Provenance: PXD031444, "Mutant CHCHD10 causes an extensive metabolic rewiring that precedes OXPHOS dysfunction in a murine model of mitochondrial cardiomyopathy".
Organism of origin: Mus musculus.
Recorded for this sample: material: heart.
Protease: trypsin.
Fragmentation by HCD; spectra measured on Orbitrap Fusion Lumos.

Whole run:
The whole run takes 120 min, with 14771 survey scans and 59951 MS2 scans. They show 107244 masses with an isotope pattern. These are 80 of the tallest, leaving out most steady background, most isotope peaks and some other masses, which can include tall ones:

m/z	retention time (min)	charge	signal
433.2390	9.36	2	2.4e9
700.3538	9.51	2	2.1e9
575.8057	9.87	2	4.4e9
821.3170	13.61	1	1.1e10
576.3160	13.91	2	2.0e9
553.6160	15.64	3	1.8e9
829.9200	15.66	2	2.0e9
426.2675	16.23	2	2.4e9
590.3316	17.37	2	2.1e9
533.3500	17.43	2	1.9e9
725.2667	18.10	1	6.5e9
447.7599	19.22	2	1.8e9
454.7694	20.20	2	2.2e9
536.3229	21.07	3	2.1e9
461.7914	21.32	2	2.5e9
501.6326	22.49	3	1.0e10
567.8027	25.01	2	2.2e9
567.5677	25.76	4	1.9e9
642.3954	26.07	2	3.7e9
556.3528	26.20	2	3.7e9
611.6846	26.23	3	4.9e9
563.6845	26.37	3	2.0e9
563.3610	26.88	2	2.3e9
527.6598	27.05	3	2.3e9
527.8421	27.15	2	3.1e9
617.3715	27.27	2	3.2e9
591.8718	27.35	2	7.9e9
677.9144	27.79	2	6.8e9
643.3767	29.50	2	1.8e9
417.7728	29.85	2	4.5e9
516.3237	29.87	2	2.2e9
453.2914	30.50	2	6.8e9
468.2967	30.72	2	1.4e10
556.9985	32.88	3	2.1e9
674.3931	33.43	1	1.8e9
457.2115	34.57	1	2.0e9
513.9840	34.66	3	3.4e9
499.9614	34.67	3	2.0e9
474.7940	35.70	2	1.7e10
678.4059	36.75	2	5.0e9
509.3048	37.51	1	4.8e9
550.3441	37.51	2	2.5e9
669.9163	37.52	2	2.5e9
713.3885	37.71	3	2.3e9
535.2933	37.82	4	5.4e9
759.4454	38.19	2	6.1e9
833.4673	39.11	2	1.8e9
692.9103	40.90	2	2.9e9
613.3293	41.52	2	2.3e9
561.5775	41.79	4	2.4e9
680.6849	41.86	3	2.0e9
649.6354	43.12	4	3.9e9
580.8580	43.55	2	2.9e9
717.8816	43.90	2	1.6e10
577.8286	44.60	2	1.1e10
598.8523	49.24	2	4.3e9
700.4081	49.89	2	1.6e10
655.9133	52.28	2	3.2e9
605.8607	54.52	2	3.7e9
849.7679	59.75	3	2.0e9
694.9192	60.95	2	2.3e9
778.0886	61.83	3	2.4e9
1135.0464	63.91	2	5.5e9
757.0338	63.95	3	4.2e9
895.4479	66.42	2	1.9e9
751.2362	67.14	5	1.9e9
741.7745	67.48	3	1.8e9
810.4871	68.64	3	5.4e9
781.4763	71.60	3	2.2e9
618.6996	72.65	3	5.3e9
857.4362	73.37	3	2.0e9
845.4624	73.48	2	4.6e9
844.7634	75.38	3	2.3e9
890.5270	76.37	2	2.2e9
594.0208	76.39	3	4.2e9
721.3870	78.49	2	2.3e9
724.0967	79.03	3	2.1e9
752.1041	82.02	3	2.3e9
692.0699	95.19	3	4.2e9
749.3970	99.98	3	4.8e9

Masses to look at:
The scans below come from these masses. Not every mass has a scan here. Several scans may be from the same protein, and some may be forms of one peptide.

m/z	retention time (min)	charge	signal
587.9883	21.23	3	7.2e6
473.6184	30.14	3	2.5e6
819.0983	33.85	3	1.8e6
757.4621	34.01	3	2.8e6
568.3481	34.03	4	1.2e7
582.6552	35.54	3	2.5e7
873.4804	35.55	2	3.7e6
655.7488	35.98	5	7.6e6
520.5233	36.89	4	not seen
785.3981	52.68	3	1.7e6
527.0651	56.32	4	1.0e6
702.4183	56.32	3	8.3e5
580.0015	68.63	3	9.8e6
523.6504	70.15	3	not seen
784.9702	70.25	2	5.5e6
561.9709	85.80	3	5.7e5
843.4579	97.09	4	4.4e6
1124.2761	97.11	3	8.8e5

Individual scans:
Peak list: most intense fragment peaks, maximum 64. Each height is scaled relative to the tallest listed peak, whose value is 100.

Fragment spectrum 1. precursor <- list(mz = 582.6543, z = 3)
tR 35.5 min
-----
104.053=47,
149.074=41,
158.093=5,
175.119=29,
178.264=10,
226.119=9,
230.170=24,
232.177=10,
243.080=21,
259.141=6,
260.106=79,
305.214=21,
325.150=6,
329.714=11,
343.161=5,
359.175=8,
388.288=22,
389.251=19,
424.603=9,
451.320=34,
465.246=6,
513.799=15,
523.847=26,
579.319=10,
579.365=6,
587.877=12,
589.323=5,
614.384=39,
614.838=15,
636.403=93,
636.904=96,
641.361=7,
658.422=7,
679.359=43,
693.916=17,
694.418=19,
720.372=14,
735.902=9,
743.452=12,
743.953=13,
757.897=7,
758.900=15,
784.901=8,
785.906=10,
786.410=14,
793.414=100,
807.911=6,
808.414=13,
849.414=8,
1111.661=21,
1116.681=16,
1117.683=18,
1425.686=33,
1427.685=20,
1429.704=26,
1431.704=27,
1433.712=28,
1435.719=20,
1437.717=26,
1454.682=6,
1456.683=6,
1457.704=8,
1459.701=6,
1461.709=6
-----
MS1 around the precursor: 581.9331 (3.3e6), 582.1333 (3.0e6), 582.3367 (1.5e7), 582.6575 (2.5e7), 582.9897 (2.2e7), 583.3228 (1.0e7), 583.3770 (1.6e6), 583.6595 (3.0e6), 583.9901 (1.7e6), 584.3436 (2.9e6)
Ion assignments: 175.12 y1 | 389.25 y3 | 720.37 y6 | 849.41 y7 | 641.36 y8²⁺ | 465.25 b1 | 513.80 b3²⁺ | 579.32 b4²⁺ | 614.84 b5²⁺ | 679.36 b6²⁺ | 735.90 b7²⁺ | 158.09 y1-NH3 | 259.14 y2-NH3 | 104.05 M immonium | 305.21 cleaved tag
Top hit: (tmtpro)-C(cam)K(tmtpro)EMAELTR
Conf.: secure
Source protein: Spectrin beta chain, non-erythrocytic 1 (Sptbn1, Q62261)

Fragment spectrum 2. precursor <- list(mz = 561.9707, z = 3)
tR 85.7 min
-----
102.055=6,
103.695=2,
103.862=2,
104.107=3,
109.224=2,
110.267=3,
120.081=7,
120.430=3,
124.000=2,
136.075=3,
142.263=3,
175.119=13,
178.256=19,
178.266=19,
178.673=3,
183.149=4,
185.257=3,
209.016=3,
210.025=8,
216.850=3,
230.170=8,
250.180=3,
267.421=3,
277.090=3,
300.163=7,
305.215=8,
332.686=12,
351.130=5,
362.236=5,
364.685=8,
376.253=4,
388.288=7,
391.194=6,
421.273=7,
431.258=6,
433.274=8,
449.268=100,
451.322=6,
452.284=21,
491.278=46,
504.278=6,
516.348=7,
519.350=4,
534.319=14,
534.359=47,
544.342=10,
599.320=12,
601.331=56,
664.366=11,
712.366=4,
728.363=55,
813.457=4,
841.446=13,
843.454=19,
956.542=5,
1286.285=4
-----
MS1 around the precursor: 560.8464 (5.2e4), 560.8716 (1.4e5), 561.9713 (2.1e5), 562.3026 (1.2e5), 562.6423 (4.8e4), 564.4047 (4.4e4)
Ion assignments: 175.12 y1 | 391.19 y3 | 504.28 y4 | 601.33 y5 | 843.45 y7 | 956.54 y8 | 452.28 b1 | 599.32 b2 | 728.36 b3 | 841.45 b4 | 712.37 y6-H2O | 664.37 b3-CH4SO | 813.46 a4 | 102.06 E immonium | 120.08 F immonium | 305.22 cleaved tag
Top hit: (tmtpro)-FM(ox)ELLEPLSER
Conf.: secure
Source protein: Spectrin beta chain, non-erythrocytic 1 (Sptbn1, Q62261)

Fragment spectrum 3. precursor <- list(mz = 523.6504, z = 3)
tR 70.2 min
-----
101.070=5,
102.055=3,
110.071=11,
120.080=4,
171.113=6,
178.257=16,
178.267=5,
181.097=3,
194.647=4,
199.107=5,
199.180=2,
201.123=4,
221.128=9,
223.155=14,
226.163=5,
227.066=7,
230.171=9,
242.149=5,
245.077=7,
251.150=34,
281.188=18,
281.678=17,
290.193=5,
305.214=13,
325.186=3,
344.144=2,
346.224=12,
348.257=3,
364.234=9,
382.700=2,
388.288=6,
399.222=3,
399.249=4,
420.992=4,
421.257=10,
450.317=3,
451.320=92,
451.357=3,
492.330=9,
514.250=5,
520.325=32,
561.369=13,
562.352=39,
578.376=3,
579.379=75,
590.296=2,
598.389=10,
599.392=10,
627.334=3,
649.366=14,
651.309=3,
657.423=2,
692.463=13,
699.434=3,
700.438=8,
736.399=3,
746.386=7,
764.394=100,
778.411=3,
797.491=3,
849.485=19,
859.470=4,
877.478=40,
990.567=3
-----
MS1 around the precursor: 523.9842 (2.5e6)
Ion assignments: 451.32 y1 | 226.16 y1²⁺ | 579.38 y2 | 290.19 y2²⁺ | 692.46 y3 | 251.15 b2 | 364.23 b3 | 421.26 b4 | 520.33 b5 | 649.37 b6 | 325.19 b6²⁺ | 764.39 b7 | 382.70 b7²⁺ | 877.48 b8 | 990.57 b9 | 561.37 y2-H2O | 562.35 y2-NH3 | 281.68 y2-NH3²⁺ | 346.22 b3-H2O | 746.39 b7-H2O | 859.47 b8-H2O | 223.16 a2 | 492.33 a5 | 736.40 a7 | 849.49 a8 | 171.11 internal LG | 227.07 internal ED-H2O | 242.15 internal LQ | 245.08 internal ED | 344.14 internal VED | 399.22 internal LGVE | 101.07 Q immonium | 102.06 E immonium | 110.07 H immonium | 305.21 cleaved tag
Top hit: HLLGVEDLLQK(tmtpro)
Conf.: secure
Source protein: Spectrin beta chain, non-erythrocytic 1 (Sptbn1, Q62261)

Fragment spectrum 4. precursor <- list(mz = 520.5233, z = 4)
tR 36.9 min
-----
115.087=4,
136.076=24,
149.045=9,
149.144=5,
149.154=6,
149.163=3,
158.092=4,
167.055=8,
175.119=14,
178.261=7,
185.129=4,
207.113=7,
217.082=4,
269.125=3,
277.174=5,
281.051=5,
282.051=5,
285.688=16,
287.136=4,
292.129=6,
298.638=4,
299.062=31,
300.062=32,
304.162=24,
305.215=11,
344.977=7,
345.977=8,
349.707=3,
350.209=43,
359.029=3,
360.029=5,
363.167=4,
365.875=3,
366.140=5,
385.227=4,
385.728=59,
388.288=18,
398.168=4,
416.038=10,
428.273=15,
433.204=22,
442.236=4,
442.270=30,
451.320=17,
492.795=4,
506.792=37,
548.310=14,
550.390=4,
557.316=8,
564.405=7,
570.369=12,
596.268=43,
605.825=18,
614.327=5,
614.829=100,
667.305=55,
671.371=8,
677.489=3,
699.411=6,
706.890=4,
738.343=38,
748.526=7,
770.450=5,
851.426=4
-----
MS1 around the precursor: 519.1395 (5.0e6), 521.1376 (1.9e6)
Ion assignments: 175.12 y1 | 304.16 y2 | 433.20 y3 | 596.27 y4 | 298.64 y4²⁺ | 667.31 y5 | 738.34 y6 | 851.43 y7 | 570.37 b2 | 285.69 b2²⁺ | 699.41 b3 | 350.21 b3²⁺ | 770.45 b4 | 385.73 b4²⁺ | 442.27 b5²⁺ | 506.79 b6²⁺ | 557.32 b7²⁺ | 614.83 b8²⁺ | 671.37 b9²⁺ | 706.89 b10²⁺ | 158.09 y1-NH3 | 287.14 y2-NH3 | 277.17 b2-NH3²⁺ | 548.31 b7-H2O²⁺ | 605.83 b8-H2O²⁺ | 185.13 internal AI | 217.08 internal TD | 136.08 Y immonium | 305.22 cleaved tag
Top hit: (tmtpro)-KHEAIETDIAAYEER
Conf.: uncertain
Lower-ranked matches: K(tmtpro)HEAIETDIAAYEER (uncertain)
Same sequence; the site is what is uncertain.
Source protein: Spectrin beta chain, non-erythrocytic 1 (Sptbn1, Q62261)

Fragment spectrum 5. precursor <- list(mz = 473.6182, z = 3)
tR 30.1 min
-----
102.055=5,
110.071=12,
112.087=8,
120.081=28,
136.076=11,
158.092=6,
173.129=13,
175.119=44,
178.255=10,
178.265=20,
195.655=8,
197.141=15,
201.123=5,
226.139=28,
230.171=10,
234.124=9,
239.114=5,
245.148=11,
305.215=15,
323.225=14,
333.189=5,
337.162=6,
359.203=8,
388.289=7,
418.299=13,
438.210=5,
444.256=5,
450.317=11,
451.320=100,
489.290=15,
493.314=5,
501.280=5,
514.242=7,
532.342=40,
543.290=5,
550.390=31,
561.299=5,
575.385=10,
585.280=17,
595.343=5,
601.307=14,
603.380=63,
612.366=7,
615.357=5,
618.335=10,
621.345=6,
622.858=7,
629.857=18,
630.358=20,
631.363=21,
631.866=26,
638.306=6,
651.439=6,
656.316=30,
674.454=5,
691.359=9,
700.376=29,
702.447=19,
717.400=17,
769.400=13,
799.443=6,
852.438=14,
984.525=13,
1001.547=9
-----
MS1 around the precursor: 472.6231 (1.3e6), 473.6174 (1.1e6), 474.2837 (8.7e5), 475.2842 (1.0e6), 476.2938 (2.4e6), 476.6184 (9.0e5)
Ion assignments: 175.12 y1 | 489.29 y4 | 245.15 y4²⁺ | 618.34 y5 | 717.40 y6 | 359.20 y6²⁺ | 444.26 y8²⁺ | 1001.55 y9 | 501.28 y9²⁺ | 418.30 b1 | 532.34 b2 | 603.38 b3 | 702.45 b4 | 158.09 y1-NH3 | 601.31 y5-NH3 | 700.38 y6-NH3 | 799.44 y7-NH3 | 984.53 y9-NH3 | 575.39 a3 | 674.45 a4 | 102.06 E immonium | 112.09 R-NH3 immonium | 305.22 cleaved tag
Top hit: (tmtpro)-INAVVETGRR
Conf.: secure
Source protein: Spectrin beta chain, non-erythrocytic 1 (Sptbn1, Q62261)

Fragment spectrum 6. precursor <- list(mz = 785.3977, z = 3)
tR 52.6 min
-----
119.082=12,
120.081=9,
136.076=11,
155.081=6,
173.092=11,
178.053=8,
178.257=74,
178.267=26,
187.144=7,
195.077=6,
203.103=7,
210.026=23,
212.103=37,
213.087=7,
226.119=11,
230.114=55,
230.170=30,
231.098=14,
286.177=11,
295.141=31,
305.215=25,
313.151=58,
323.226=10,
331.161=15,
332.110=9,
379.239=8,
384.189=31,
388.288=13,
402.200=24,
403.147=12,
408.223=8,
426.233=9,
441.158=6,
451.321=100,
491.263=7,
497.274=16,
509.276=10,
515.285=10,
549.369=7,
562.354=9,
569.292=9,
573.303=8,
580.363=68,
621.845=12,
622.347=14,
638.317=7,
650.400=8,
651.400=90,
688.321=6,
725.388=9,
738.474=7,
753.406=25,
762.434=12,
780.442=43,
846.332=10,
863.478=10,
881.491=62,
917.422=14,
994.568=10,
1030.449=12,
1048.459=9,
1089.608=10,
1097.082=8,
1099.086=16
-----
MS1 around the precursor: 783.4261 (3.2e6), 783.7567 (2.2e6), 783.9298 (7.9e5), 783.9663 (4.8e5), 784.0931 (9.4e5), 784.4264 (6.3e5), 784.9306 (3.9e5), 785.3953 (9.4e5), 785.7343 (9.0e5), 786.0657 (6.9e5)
Ion assignments: 451.32 y1 | 580.36 y2 | 651.40 y3 | 780.44 y4 | 881.49 y5 | 994.57 y6 | 230.11 b2 | 331.16 b3 | 402.20 b4 | 515.29 b5 | 917.42 b9 | 1048.46 b10 | 562.35 y2-H2O | 762.43 y4-H2O | 863.48 y5-H2O | 212.10 b2-H2O | 213.09 b2-NH3 | 313.15 b3-H2O | 384.19 b4-H2O | 497.27 b5-H2O | 569.29 b6-NH3 | 1030.45 b10-H2O | 155.08 internal TA-H2O | 173.09 internal TA | 203.10 internal TE-CO | 231.10 internal TE | 286.18 internal TAI | 332.11 internal SED | 403.15 internal ASED | 426.23 internal PNTL | 305.22 cleaved tag
Top hit: TQTAIASEDMPNTLTEAEK(tmtpro)
Conf.: secure
Source protein: Spectrin beta chain, non-erythrocytic 1 (Sptbn1, Q62261)

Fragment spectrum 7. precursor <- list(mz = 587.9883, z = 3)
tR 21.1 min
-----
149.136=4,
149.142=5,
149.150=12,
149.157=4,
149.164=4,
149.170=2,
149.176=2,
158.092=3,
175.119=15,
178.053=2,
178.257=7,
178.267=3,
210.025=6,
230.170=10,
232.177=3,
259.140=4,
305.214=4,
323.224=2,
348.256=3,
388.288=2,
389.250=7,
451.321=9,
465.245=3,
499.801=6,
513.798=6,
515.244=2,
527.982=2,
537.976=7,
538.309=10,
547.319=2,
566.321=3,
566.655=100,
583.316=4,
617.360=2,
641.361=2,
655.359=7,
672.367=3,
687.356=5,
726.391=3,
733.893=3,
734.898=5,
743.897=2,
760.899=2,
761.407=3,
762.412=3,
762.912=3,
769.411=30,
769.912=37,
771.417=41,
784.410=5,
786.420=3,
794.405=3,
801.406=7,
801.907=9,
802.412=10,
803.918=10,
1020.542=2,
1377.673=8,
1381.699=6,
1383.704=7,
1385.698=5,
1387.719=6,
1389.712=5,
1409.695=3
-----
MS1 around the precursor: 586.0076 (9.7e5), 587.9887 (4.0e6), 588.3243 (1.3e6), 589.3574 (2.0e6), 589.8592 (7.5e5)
Relative to scan 1, the neutral mass is about 16.00 Da heavier. Recurring here: scan 1's b1, b3²⁺, y1 and y3. Shifted by that mass, divided by the ion's charge: that scan's b6²⁺ to 687.36, b7²⁺ to 743.90.
Ion assignments: 175.12 y1 | 389.25 y3 | 465.25 b1 | 513.80 b3²⁺ | 687.36 b6²⁺ | 743.90 b7²⁺ | 158.09 y1-NH3 | 259.14 y2-NH3 | 672.37 y6-CH4SO | 801.41 y7-CH4SO | 734.90 b7-H2O²⁺ | 566.66 parent-CH4SO³⁺ | 305.21 cleaved tag
Top hit: (tmtpro)-C(cam)K(tmtpro)EM(ox)AELTR
Conf.: probable
Source protein: Spectrin beta chain, non-erythrocytic 1 (Sptbn1, Q62261)

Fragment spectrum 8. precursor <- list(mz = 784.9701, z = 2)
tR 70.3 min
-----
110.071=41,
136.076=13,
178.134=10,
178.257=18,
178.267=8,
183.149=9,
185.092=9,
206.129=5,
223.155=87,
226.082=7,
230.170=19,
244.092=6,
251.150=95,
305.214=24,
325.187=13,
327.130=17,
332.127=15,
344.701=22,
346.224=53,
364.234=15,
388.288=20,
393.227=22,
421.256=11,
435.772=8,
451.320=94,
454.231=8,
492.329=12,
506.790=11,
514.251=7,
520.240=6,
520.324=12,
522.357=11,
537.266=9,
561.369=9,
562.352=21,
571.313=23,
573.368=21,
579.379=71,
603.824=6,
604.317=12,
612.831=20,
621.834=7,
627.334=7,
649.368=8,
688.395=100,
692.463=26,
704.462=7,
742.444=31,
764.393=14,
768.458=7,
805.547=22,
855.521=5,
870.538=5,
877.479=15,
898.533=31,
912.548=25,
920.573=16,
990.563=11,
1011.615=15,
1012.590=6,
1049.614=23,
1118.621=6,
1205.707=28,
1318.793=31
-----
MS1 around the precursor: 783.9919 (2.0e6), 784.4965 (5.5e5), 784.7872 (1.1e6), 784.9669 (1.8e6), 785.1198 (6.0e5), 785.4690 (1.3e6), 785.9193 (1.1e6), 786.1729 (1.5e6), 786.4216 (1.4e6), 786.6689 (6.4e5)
The same neutral mass as scan 3, at another charge and at about the same time. Recurring here: that scan's b6, b6²⁺, b7, b8, b9, y1, y2 and y3.
Ion assignments: 451.32 y1 | 579.38 y2 | 692.46 y3 | 805.55 y4 | 920.57 y5 | 1049.61 y6 | 1205.71 y8 | 1318.79 y9 | 251.15 b2 | 364.23 b3 | 421.26 b4 | 520.32 b5 | 649.37 b6 | 325.19 b6²⁺ | 764.39 b7 | 877.48 b8 | 990.56 b9 | 1118.62 b10 | 561.37 y2-H2O | 562.35 y2-NH3 | 346.22 b3-H2O | 223.16 a2 | 492.33 a5 | 110.07 H immonium | 305.21 cleaved tag
Top hit: HLLGVEDLLQK(tmtpro)
Conf.: secure
Source protein: Spectrin beta chain, non-erythrocytic 1 (Sptbn1, Q62261)

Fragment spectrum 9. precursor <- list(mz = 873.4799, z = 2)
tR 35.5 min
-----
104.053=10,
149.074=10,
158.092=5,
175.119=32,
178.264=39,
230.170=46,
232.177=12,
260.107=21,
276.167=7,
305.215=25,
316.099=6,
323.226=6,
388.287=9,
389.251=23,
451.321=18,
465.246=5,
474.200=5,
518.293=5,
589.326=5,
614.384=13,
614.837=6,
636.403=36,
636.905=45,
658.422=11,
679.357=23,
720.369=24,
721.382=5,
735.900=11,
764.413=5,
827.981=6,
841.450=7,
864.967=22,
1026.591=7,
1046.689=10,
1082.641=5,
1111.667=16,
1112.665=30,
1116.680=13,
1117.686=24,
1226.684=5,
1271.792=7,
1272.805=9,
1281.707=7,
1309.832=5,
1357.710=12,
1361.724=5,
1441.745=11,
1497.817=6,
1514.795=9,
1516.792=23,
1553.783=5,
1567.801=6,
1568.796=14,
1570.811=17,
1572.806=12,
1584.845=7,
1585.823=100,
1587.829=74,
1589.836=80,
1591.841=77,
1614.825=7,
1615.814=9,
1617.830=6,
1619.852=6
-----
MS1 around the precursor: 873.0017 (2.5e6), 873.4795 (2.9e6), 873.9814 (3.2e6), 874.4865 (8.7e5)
Same neutral mass as scan 1, at another charge and at about the same time. Shared peaks include that scan's b1, b5²⁺, b6²⁺, b7²⁺, y1, y3 and y6.
Ion assignments: 175.12 y1 | 276.17 y2 | 389.25 y3 | 518.29 y4 | 589.33 y5 | 720.37 y6 | 1281.71 y8 | 465.25 b1 | 1026.59 b3 | 614.84 b5²⁺ | 1357.71 b6 | 679.36 b6²⁺ | 735.90 b7²⁺ | 158.09 y1-NH3 | 864.97 parent-NH3²⁺ | 104.05 M immonium | 305.22 cleaved tag
Top hit: (tmtpro)-C(cam)K(tmtpro)EMAELTR
Conf.: secure
Source protein: Spectrin beta chain, non-erythrocytic 1 (Sptbn1, Q62261)

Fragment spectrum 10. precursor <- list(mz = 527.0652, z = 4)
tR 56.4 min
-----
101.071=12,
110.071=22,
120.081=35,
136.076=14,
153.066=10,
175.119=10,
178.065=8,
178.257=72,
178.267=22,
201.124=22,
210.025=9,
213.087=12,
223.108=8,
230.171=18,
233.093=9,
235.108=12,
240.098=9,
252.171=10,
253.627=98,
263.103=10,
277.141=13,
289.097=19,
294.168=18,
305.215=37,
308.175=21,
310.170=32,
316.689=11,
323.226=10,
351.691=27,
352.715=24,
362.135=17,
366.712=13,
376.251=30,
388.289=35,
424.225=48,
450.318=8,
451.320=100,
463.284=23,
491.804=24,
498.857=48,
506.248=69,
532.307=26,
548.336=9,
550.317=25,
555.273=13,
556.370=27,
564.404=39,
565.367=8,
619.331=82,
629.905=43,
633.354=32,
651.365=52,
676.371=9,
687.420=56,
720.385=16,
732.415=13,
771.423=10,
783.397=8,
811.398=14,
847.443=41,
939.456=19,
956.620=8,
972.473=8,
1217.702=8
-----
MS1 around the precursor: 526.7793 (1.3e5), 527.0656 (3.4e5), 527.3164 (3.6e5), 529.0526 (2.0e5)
Ion assignments: 451.32 y1 | 564.40 y2 | 498.86 y3²⁺ | 556.37 y4²⁺ | 629.91 y5²⁺ | 687.42 y6²⁺ | 294.17 b2 | 506.25 b4 | 253.63 b4²⁺ | 619.33 b5 | 310.17 b5²⁺ | 732.42 b6 | 366.71 b6²⁺ | 847.44 b7 | 424.23 b7²⁺ | 555.27 b9²⁺ | 771.42 b10²⁺ | 277.14 b2-NH3 | 213.09 internal PD | 235.11 internal DF-CO | 263.10 internal DF | 548.34 internal DK(tmtpro) | 110.07 H immonium | 120.08 F immonium | 305.22 cleaved tag
Top hit: HRPDLIDFDK(tmtpro)LK(tmtpro)
Conf.: secure
Source protein: Spectrin beta chain, non-erythrocytic 1 (Sptbn1, Q62261) (or a close relative)

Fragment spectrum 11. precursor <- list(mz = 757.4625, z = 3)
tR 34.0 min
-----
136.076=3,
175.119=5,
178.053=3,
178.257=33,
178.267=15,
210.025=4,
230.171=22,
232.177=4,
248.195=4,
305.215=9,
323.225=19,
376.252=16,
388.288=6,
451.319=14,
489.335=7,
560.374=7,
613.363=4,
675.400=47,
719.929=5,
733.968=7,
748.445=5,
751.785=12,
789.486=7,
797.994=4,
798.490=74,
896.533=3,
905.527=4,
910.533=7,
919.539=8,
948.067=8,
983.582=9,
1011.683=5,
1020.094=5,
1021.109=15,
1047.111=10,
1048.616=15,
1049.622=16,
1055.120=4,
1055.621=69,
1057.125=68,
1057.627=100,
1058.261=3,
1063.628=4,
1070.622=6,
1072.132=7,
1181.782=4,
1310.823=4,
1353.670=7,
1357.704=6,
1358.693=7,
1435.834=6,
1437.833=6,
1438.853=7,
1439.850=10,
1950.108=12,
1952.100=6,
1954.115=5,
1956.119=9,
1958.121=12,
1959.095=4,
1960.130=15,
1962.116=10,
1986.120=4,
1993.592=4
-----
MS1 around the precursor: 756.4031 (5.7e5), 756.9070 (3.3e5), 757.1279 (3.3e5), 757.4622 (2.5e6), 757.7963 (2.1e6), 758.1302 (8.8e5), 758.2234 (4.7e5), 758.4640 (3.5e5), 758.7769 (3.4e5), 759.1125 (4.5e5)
Ion assignments: 451.32 y1 | 1011.68 y3 | 1181.78 y5 | 1310.82 y6 | 733.97 y7²⁺ | 798.49 y8²⁺ | 948.07 y11²⁺ | 376.25 b1 | 489.34 b2 | 560.37 b3 | 675.40 b4 | 910.53 b11²⁺ | 789.49 y8-H2O²⁺ | 751.79 parent-NH3³⁺ | 305.22 cleaved tag
Top hit: (tmtpro)-ALADEREAVQK(tmtpro)K(tmtpro)
Conf.: secure
Source protein: Spectrin beta chain, non-erythrocytic 1 (Sptbn1, Q62261)

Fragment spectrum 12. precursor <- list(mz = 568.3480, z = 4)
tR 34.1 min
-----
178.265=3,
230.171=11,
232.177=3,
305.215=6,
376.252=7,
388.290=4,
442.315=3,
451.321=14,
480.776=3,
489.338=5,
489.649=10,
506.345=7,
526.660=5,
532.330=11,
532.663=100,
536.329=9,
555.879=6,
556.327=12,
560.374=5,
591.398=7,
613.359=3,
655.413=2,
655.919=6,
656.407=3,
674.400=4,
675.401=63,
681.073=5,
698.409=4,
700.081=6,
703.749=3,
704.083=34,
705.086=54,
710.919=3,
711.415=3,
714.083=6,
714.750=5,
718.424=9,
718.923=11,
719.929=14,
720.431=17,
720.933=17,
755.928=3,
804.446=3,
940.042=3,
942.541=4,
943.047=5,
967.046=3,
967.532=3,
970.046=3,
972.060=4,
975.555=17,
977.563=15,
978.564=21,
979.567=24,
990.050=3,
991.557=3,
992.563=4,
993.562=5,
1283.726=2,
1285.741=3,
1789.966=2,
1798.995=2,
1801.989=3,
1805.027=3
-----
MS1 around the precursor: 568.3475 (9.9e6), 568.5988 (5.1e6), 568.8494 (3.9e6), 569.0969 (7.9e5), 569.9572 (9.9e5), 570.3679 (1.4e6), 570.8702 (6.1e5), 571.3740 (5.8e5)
The same neutral mass as scan 11, in a different charge state and at about the same time. Shared peaks include scan 11's b1, b2, b3, b4 and y1.
Ion assignments: 451.32 y1 | 442.32 y2²⁺ | 506.35 y3²⁺ | 555.88 y4²⁺ | 591.40 y5²⁺ | 655.92 y6²⁺ | 489.65 y7³⁺ | 532.66 y8³⁺ | 376.25 b1 | 489.34 b2 | 560.37 b3 | 675.40 b4 | 804.45 b5 | 480.78 b6²⁺ | 942.54 b6-H2O | 305.22 cleaved tag
Top hit: (tmtpro)-ALADEREAVQK(tmtpro)K(tmtpro)
Conf.: secure
Source protein: Spectrin beta chain, non-erythrocytic 1 (Sptbn1, Q62261)

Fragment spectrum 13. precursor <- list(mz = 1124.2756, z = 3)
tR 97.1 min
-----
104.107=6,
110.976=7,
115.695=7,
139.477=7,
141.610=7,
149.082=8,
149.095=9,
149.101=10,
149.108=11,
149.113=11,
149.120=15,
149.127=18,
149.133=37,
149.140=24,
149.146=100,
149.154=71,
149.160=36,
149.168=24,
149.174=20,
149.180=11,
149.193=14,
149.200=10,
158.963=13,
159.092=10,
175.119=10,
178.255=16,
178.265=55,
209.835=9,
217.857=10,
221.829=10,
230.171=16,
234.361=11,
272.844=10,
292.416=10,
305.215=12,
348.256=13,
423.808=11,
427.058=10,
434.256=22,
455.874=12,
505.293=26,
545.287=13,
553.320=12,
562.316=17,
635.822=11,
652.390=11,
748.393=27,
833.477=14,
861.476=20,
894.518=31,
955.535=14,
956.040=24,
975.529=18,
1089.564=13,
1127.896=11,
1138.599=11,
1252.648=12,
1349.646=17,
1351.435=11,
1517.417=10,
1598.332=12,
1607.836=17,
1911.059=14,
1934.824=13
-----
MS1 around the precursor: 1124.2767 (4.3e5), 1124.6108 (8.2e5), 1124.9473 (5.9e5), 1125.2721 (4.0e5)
Ion assignments: 175.12 y1 | 553.32 y4 | 652.39 y5 | 894.52 y7 | 1138.60 y9 | 955.54 y13²⁺ | 434.26 b1 | 562.32 b2 | 748.39 b3 | 861.48 b4 | 975.53 b5 | 1089.56 b6 | 833.48 y11-H2O²⁺ | 545.29 b2-NH3 | 159.09 W immonium | 305.22 cleaved tag | 956.04 y13²⁺ M+1
Top hit: (tmtpro)-EQWLNNMQIPEK(tmtpro)LEDLEVIQHR
Conf.: secure
Source protein: Spectrin beta chain, non-erythrocytic 1 (Sptbn1, Q62261)

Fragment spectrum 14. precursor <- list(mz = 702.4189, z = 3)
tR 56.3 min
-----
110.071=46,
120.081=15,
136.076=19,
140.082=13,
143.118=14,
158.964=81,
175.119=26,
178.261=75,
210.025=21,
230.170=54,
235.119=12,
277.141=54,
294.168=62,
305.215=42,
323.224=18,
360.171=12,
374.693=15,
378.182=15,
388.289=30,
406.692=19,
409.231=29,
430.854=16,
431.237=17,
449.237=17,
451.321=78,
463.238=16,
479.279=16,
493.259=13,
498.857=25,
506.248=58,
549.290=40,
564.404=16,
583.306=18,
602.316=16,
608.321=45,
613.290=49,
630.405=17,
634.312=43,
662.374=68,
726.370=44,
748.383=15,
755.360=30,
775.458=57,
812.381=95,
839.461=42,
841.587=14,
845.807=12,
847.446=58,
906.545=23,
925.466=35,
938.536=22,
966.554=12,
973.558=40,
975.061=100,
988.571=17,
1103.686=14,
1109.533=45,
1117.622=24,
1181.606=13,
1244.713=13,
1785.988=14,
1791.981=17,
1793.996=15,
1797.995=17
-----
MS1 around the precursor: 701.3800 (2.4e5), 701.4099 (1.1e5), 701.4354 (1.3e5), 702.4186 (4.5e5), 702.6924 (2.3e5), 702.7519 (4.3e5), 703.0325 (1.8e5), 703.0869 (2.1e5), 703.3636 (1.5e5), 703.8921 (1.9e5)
The same neutral mass as scan 10, in a different charge state and at about the same time. The peaks in common include that scan's b2, b4, b7, y1, y2 and y3²⁺.
Ion assignments: 451.32 y1 | 564.40 y2 | 498.86 y3²⁺ | 906.55 y10²⁺ | 294.17 b2 | 506.25 b4 | 847.45 b7 | 1109.53 b9 | 277.14 b2-NH3 | 110.07 H immonium | 120.08 F immonium | 305.22 cleaved tag
Top hit: HRPDLIDFDK(tmtpro)LK(tmtpro)
Conf.: secure
Source protein: Spectrin beta chain, non-erythrocytic 1 (Sptbn1, Q62261) (or a close relative)

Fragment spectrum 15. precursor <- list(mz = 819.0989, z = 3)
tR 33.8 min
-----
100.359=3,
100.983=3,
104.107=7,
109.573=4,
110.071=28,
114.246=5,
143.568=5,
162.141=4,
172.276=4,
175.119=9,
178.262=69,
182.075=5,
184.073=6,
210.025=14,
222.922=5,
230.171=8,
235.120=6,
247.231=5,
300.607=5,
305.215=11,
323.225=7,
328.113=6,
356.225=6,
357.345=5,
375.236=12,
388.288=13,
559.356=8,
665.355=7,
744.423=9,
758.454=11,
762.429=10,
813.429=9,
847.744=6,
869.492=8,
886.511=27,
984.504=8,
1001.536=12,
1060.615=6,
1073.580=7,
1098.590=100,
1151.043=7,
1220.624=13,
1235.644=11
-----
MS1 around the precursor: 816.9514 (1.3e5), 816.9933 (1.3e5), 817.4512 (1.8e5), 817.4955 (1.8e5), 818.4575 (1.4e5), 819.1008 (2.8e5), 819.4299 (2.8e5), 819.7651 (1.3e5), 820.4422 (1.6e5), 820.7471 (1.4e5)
Ion assignments: 175.12 y1 | 375.24 y3 | 559.36 y5 | 758.45 y7 | 886.51 y8 | 1001.54 y9 | 1098.59 y10 | 1235.64 y11 | 762.43 b4 | 1220.62 b8 | 869.49 y8-NH3 | 744.42 b4-H2O | 1073.58 b7-H2O | 813.43 parent-NH3³⁺ | 235.12 internal HP | 110.07 H immonium | 305.22 cleaved tag
Top hit: EAEK(tmtpro)LESEHPDQAQAILSR
Conf.: secure
Source protein: Spectrin beta chain, non-erythrocytic 1 (Sptbn1, Q62261)

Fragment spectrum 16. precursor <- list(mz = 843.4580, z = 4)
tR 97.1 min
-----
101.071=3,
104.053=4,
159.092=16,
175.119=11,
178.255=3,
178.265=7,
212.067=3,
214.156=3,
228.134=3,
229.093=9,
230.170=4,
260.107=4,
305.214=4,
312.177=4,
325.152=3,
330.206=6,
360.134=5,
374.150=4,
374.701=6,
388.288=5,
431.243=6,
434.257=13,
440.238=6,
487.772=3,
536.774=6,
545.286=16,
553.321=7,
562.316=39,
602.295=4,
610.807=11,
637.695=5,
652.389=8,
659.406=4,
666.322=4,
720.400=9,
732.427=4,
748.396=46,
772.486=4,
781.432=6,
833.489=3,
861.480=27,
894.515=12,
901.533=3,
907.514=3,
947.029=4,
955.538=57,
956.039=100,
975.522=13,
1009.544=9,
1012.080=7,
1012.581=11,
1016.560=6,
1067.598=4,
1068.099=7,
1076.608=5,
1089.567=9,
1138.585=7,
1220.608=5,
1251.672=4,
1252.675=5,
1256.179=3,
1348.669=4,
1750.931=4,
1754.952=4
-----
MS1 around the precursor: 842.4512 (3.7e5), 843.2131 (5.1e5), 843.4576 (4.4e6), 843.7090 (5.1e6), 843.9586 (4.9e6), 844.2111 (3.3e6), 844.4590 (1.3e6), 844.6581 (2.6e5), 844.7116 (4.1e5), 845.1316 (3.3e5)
The same neutral mass as scan 13, at another charge and at about the same time. Recurring here: that scan's b5, b6, y1, y4, y5, y7, y9 and y13²⁺.
Ion assignments: 175.12 y1 | 312.18 y2 | 440.24 y3 | 553.32 y4 | 652.39 y5 | 781.43 y6 | 894.52 y7 | 1009.54 y8 | 1138.59 y9 | 1251.67 y10 | 955.54 y13²⁺ | 1012.08 y14²⁺ | 434.26 b1 | 562.32 b2 | 748.40 b3 | 861.48 b4 | 975.52 b5 | 1089.57 b6 | 1220.61 b7 | 1348.67 b8 | 833.49 y11-H2O²⁺ | 947.03 y13-NH3²⁺ | 1067.60 y15-NH3²⁺ | 545.29 b2-NH3 | 720.40 a3 | 228.13 internal LN | 229.09 internal NN | 260.11 internal MQ | 360.13 internal NNM | 374.15 internal NMQ | 659.41 internal PEK(tmtpro) | 772.49 internal IPEK(tmtpro) | 901.53 internal PEK(tmtpro)LE | 1016.56 internal PEK(tmtpro)LED | 101.07 Q immonium | 104.05 M immonium | 159.09 W immonium | 305.21 cleaved tag | 956.04 y13²⁺ M+1 | 1012.58 y14²⁺ M+1 | 1068.10 y15-NH3²⁺ M+1 | 1252.68 y10 M+1
Top hit: (tmtpro)-EQWLNNMQIPEK(tmtpro)LEDLEVIQHR
Conf.: secure
Source protein: Spectrin beta chain, non-erythrocytic 1 (Sptbn1, Q62261)

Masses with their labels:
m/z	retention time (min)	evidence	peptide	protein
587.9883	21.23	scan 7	(tmtpro)-C(cam)K(tmtpro)EM(ox)AELTR	Sptbn1
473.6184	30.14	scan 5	(tmtpro)-INAVVETGRR	Sptbn1
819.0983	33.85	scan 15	EAEK(tmtpro)LESEHPDQAQAILSR	Sptbn1
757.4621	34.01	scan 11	(tmtpro)-ALADEREAVQK(tmtpro)K(tmtpro)	Sptbn1
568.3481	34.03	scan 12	(tmtpro)-ALADEREAVQK(tmtpro)K(tmtpro)	Sptbn1
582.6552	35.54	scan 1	(tmtpro)-C(cam)K(tmtpro)EMAELTR	Sptbn1
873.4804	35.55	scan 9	(tmtpro)-C(cam)K(tmtpro)EMAELTR	Sptbn1
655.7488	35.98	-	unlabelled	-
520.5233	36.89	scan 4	(tmtpro)-KHEAIETDIAAYEER (site uncertain)	Sptbn1
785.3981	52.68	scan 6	TQTAIASEDMPNTLTEAEK(tmtpro)	Sptbn1
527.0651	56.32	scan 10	HRPDLIDFDK(tmtpro)LK(tmtpro)	Sptbn1 (or a close relative)
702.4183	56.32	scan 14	HRPDLIDFDK(tmtpro)LK(tmtpro)	Sptbn1 (or a close relative)
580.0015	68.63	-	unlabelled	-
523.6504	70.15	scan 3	HLLGVEDLLQK(tmtpro)	Sptbn1
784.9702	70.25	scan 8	HLLGVEDLLQK(tmtpro)	Sptbn1
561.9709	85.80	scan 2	(tmtpro)-FM(ox)ELLEPLSER	Sptbn1
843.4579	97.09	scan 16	(tmtpro)-EQWLNNMQIPEK(tmtpro)LEDLEVIQHR	Sptbn1
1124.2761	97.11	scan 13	(tmtpro)-EQWLNNMQIPEK(tmtpro)LEDLEVIQHR	Sptbn1

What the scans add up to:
- Scans 1, 2, 3, 4, 5, 6, 7, 8, 9, 10, 11, 12, 13, 14, 15 and 16: 10 peptides of Spectrin beta chain, non-erythrocytic 1 (Sptbn1, Q62261). These scans cover residues 47-58, 215-226, 463-477, 559-569, 831-839, 869-890, 1018-1036, 1081-1099, 1225-1234 and 1467-1477 of its 2363 residues. 1 of the peptides could also come from a close relative.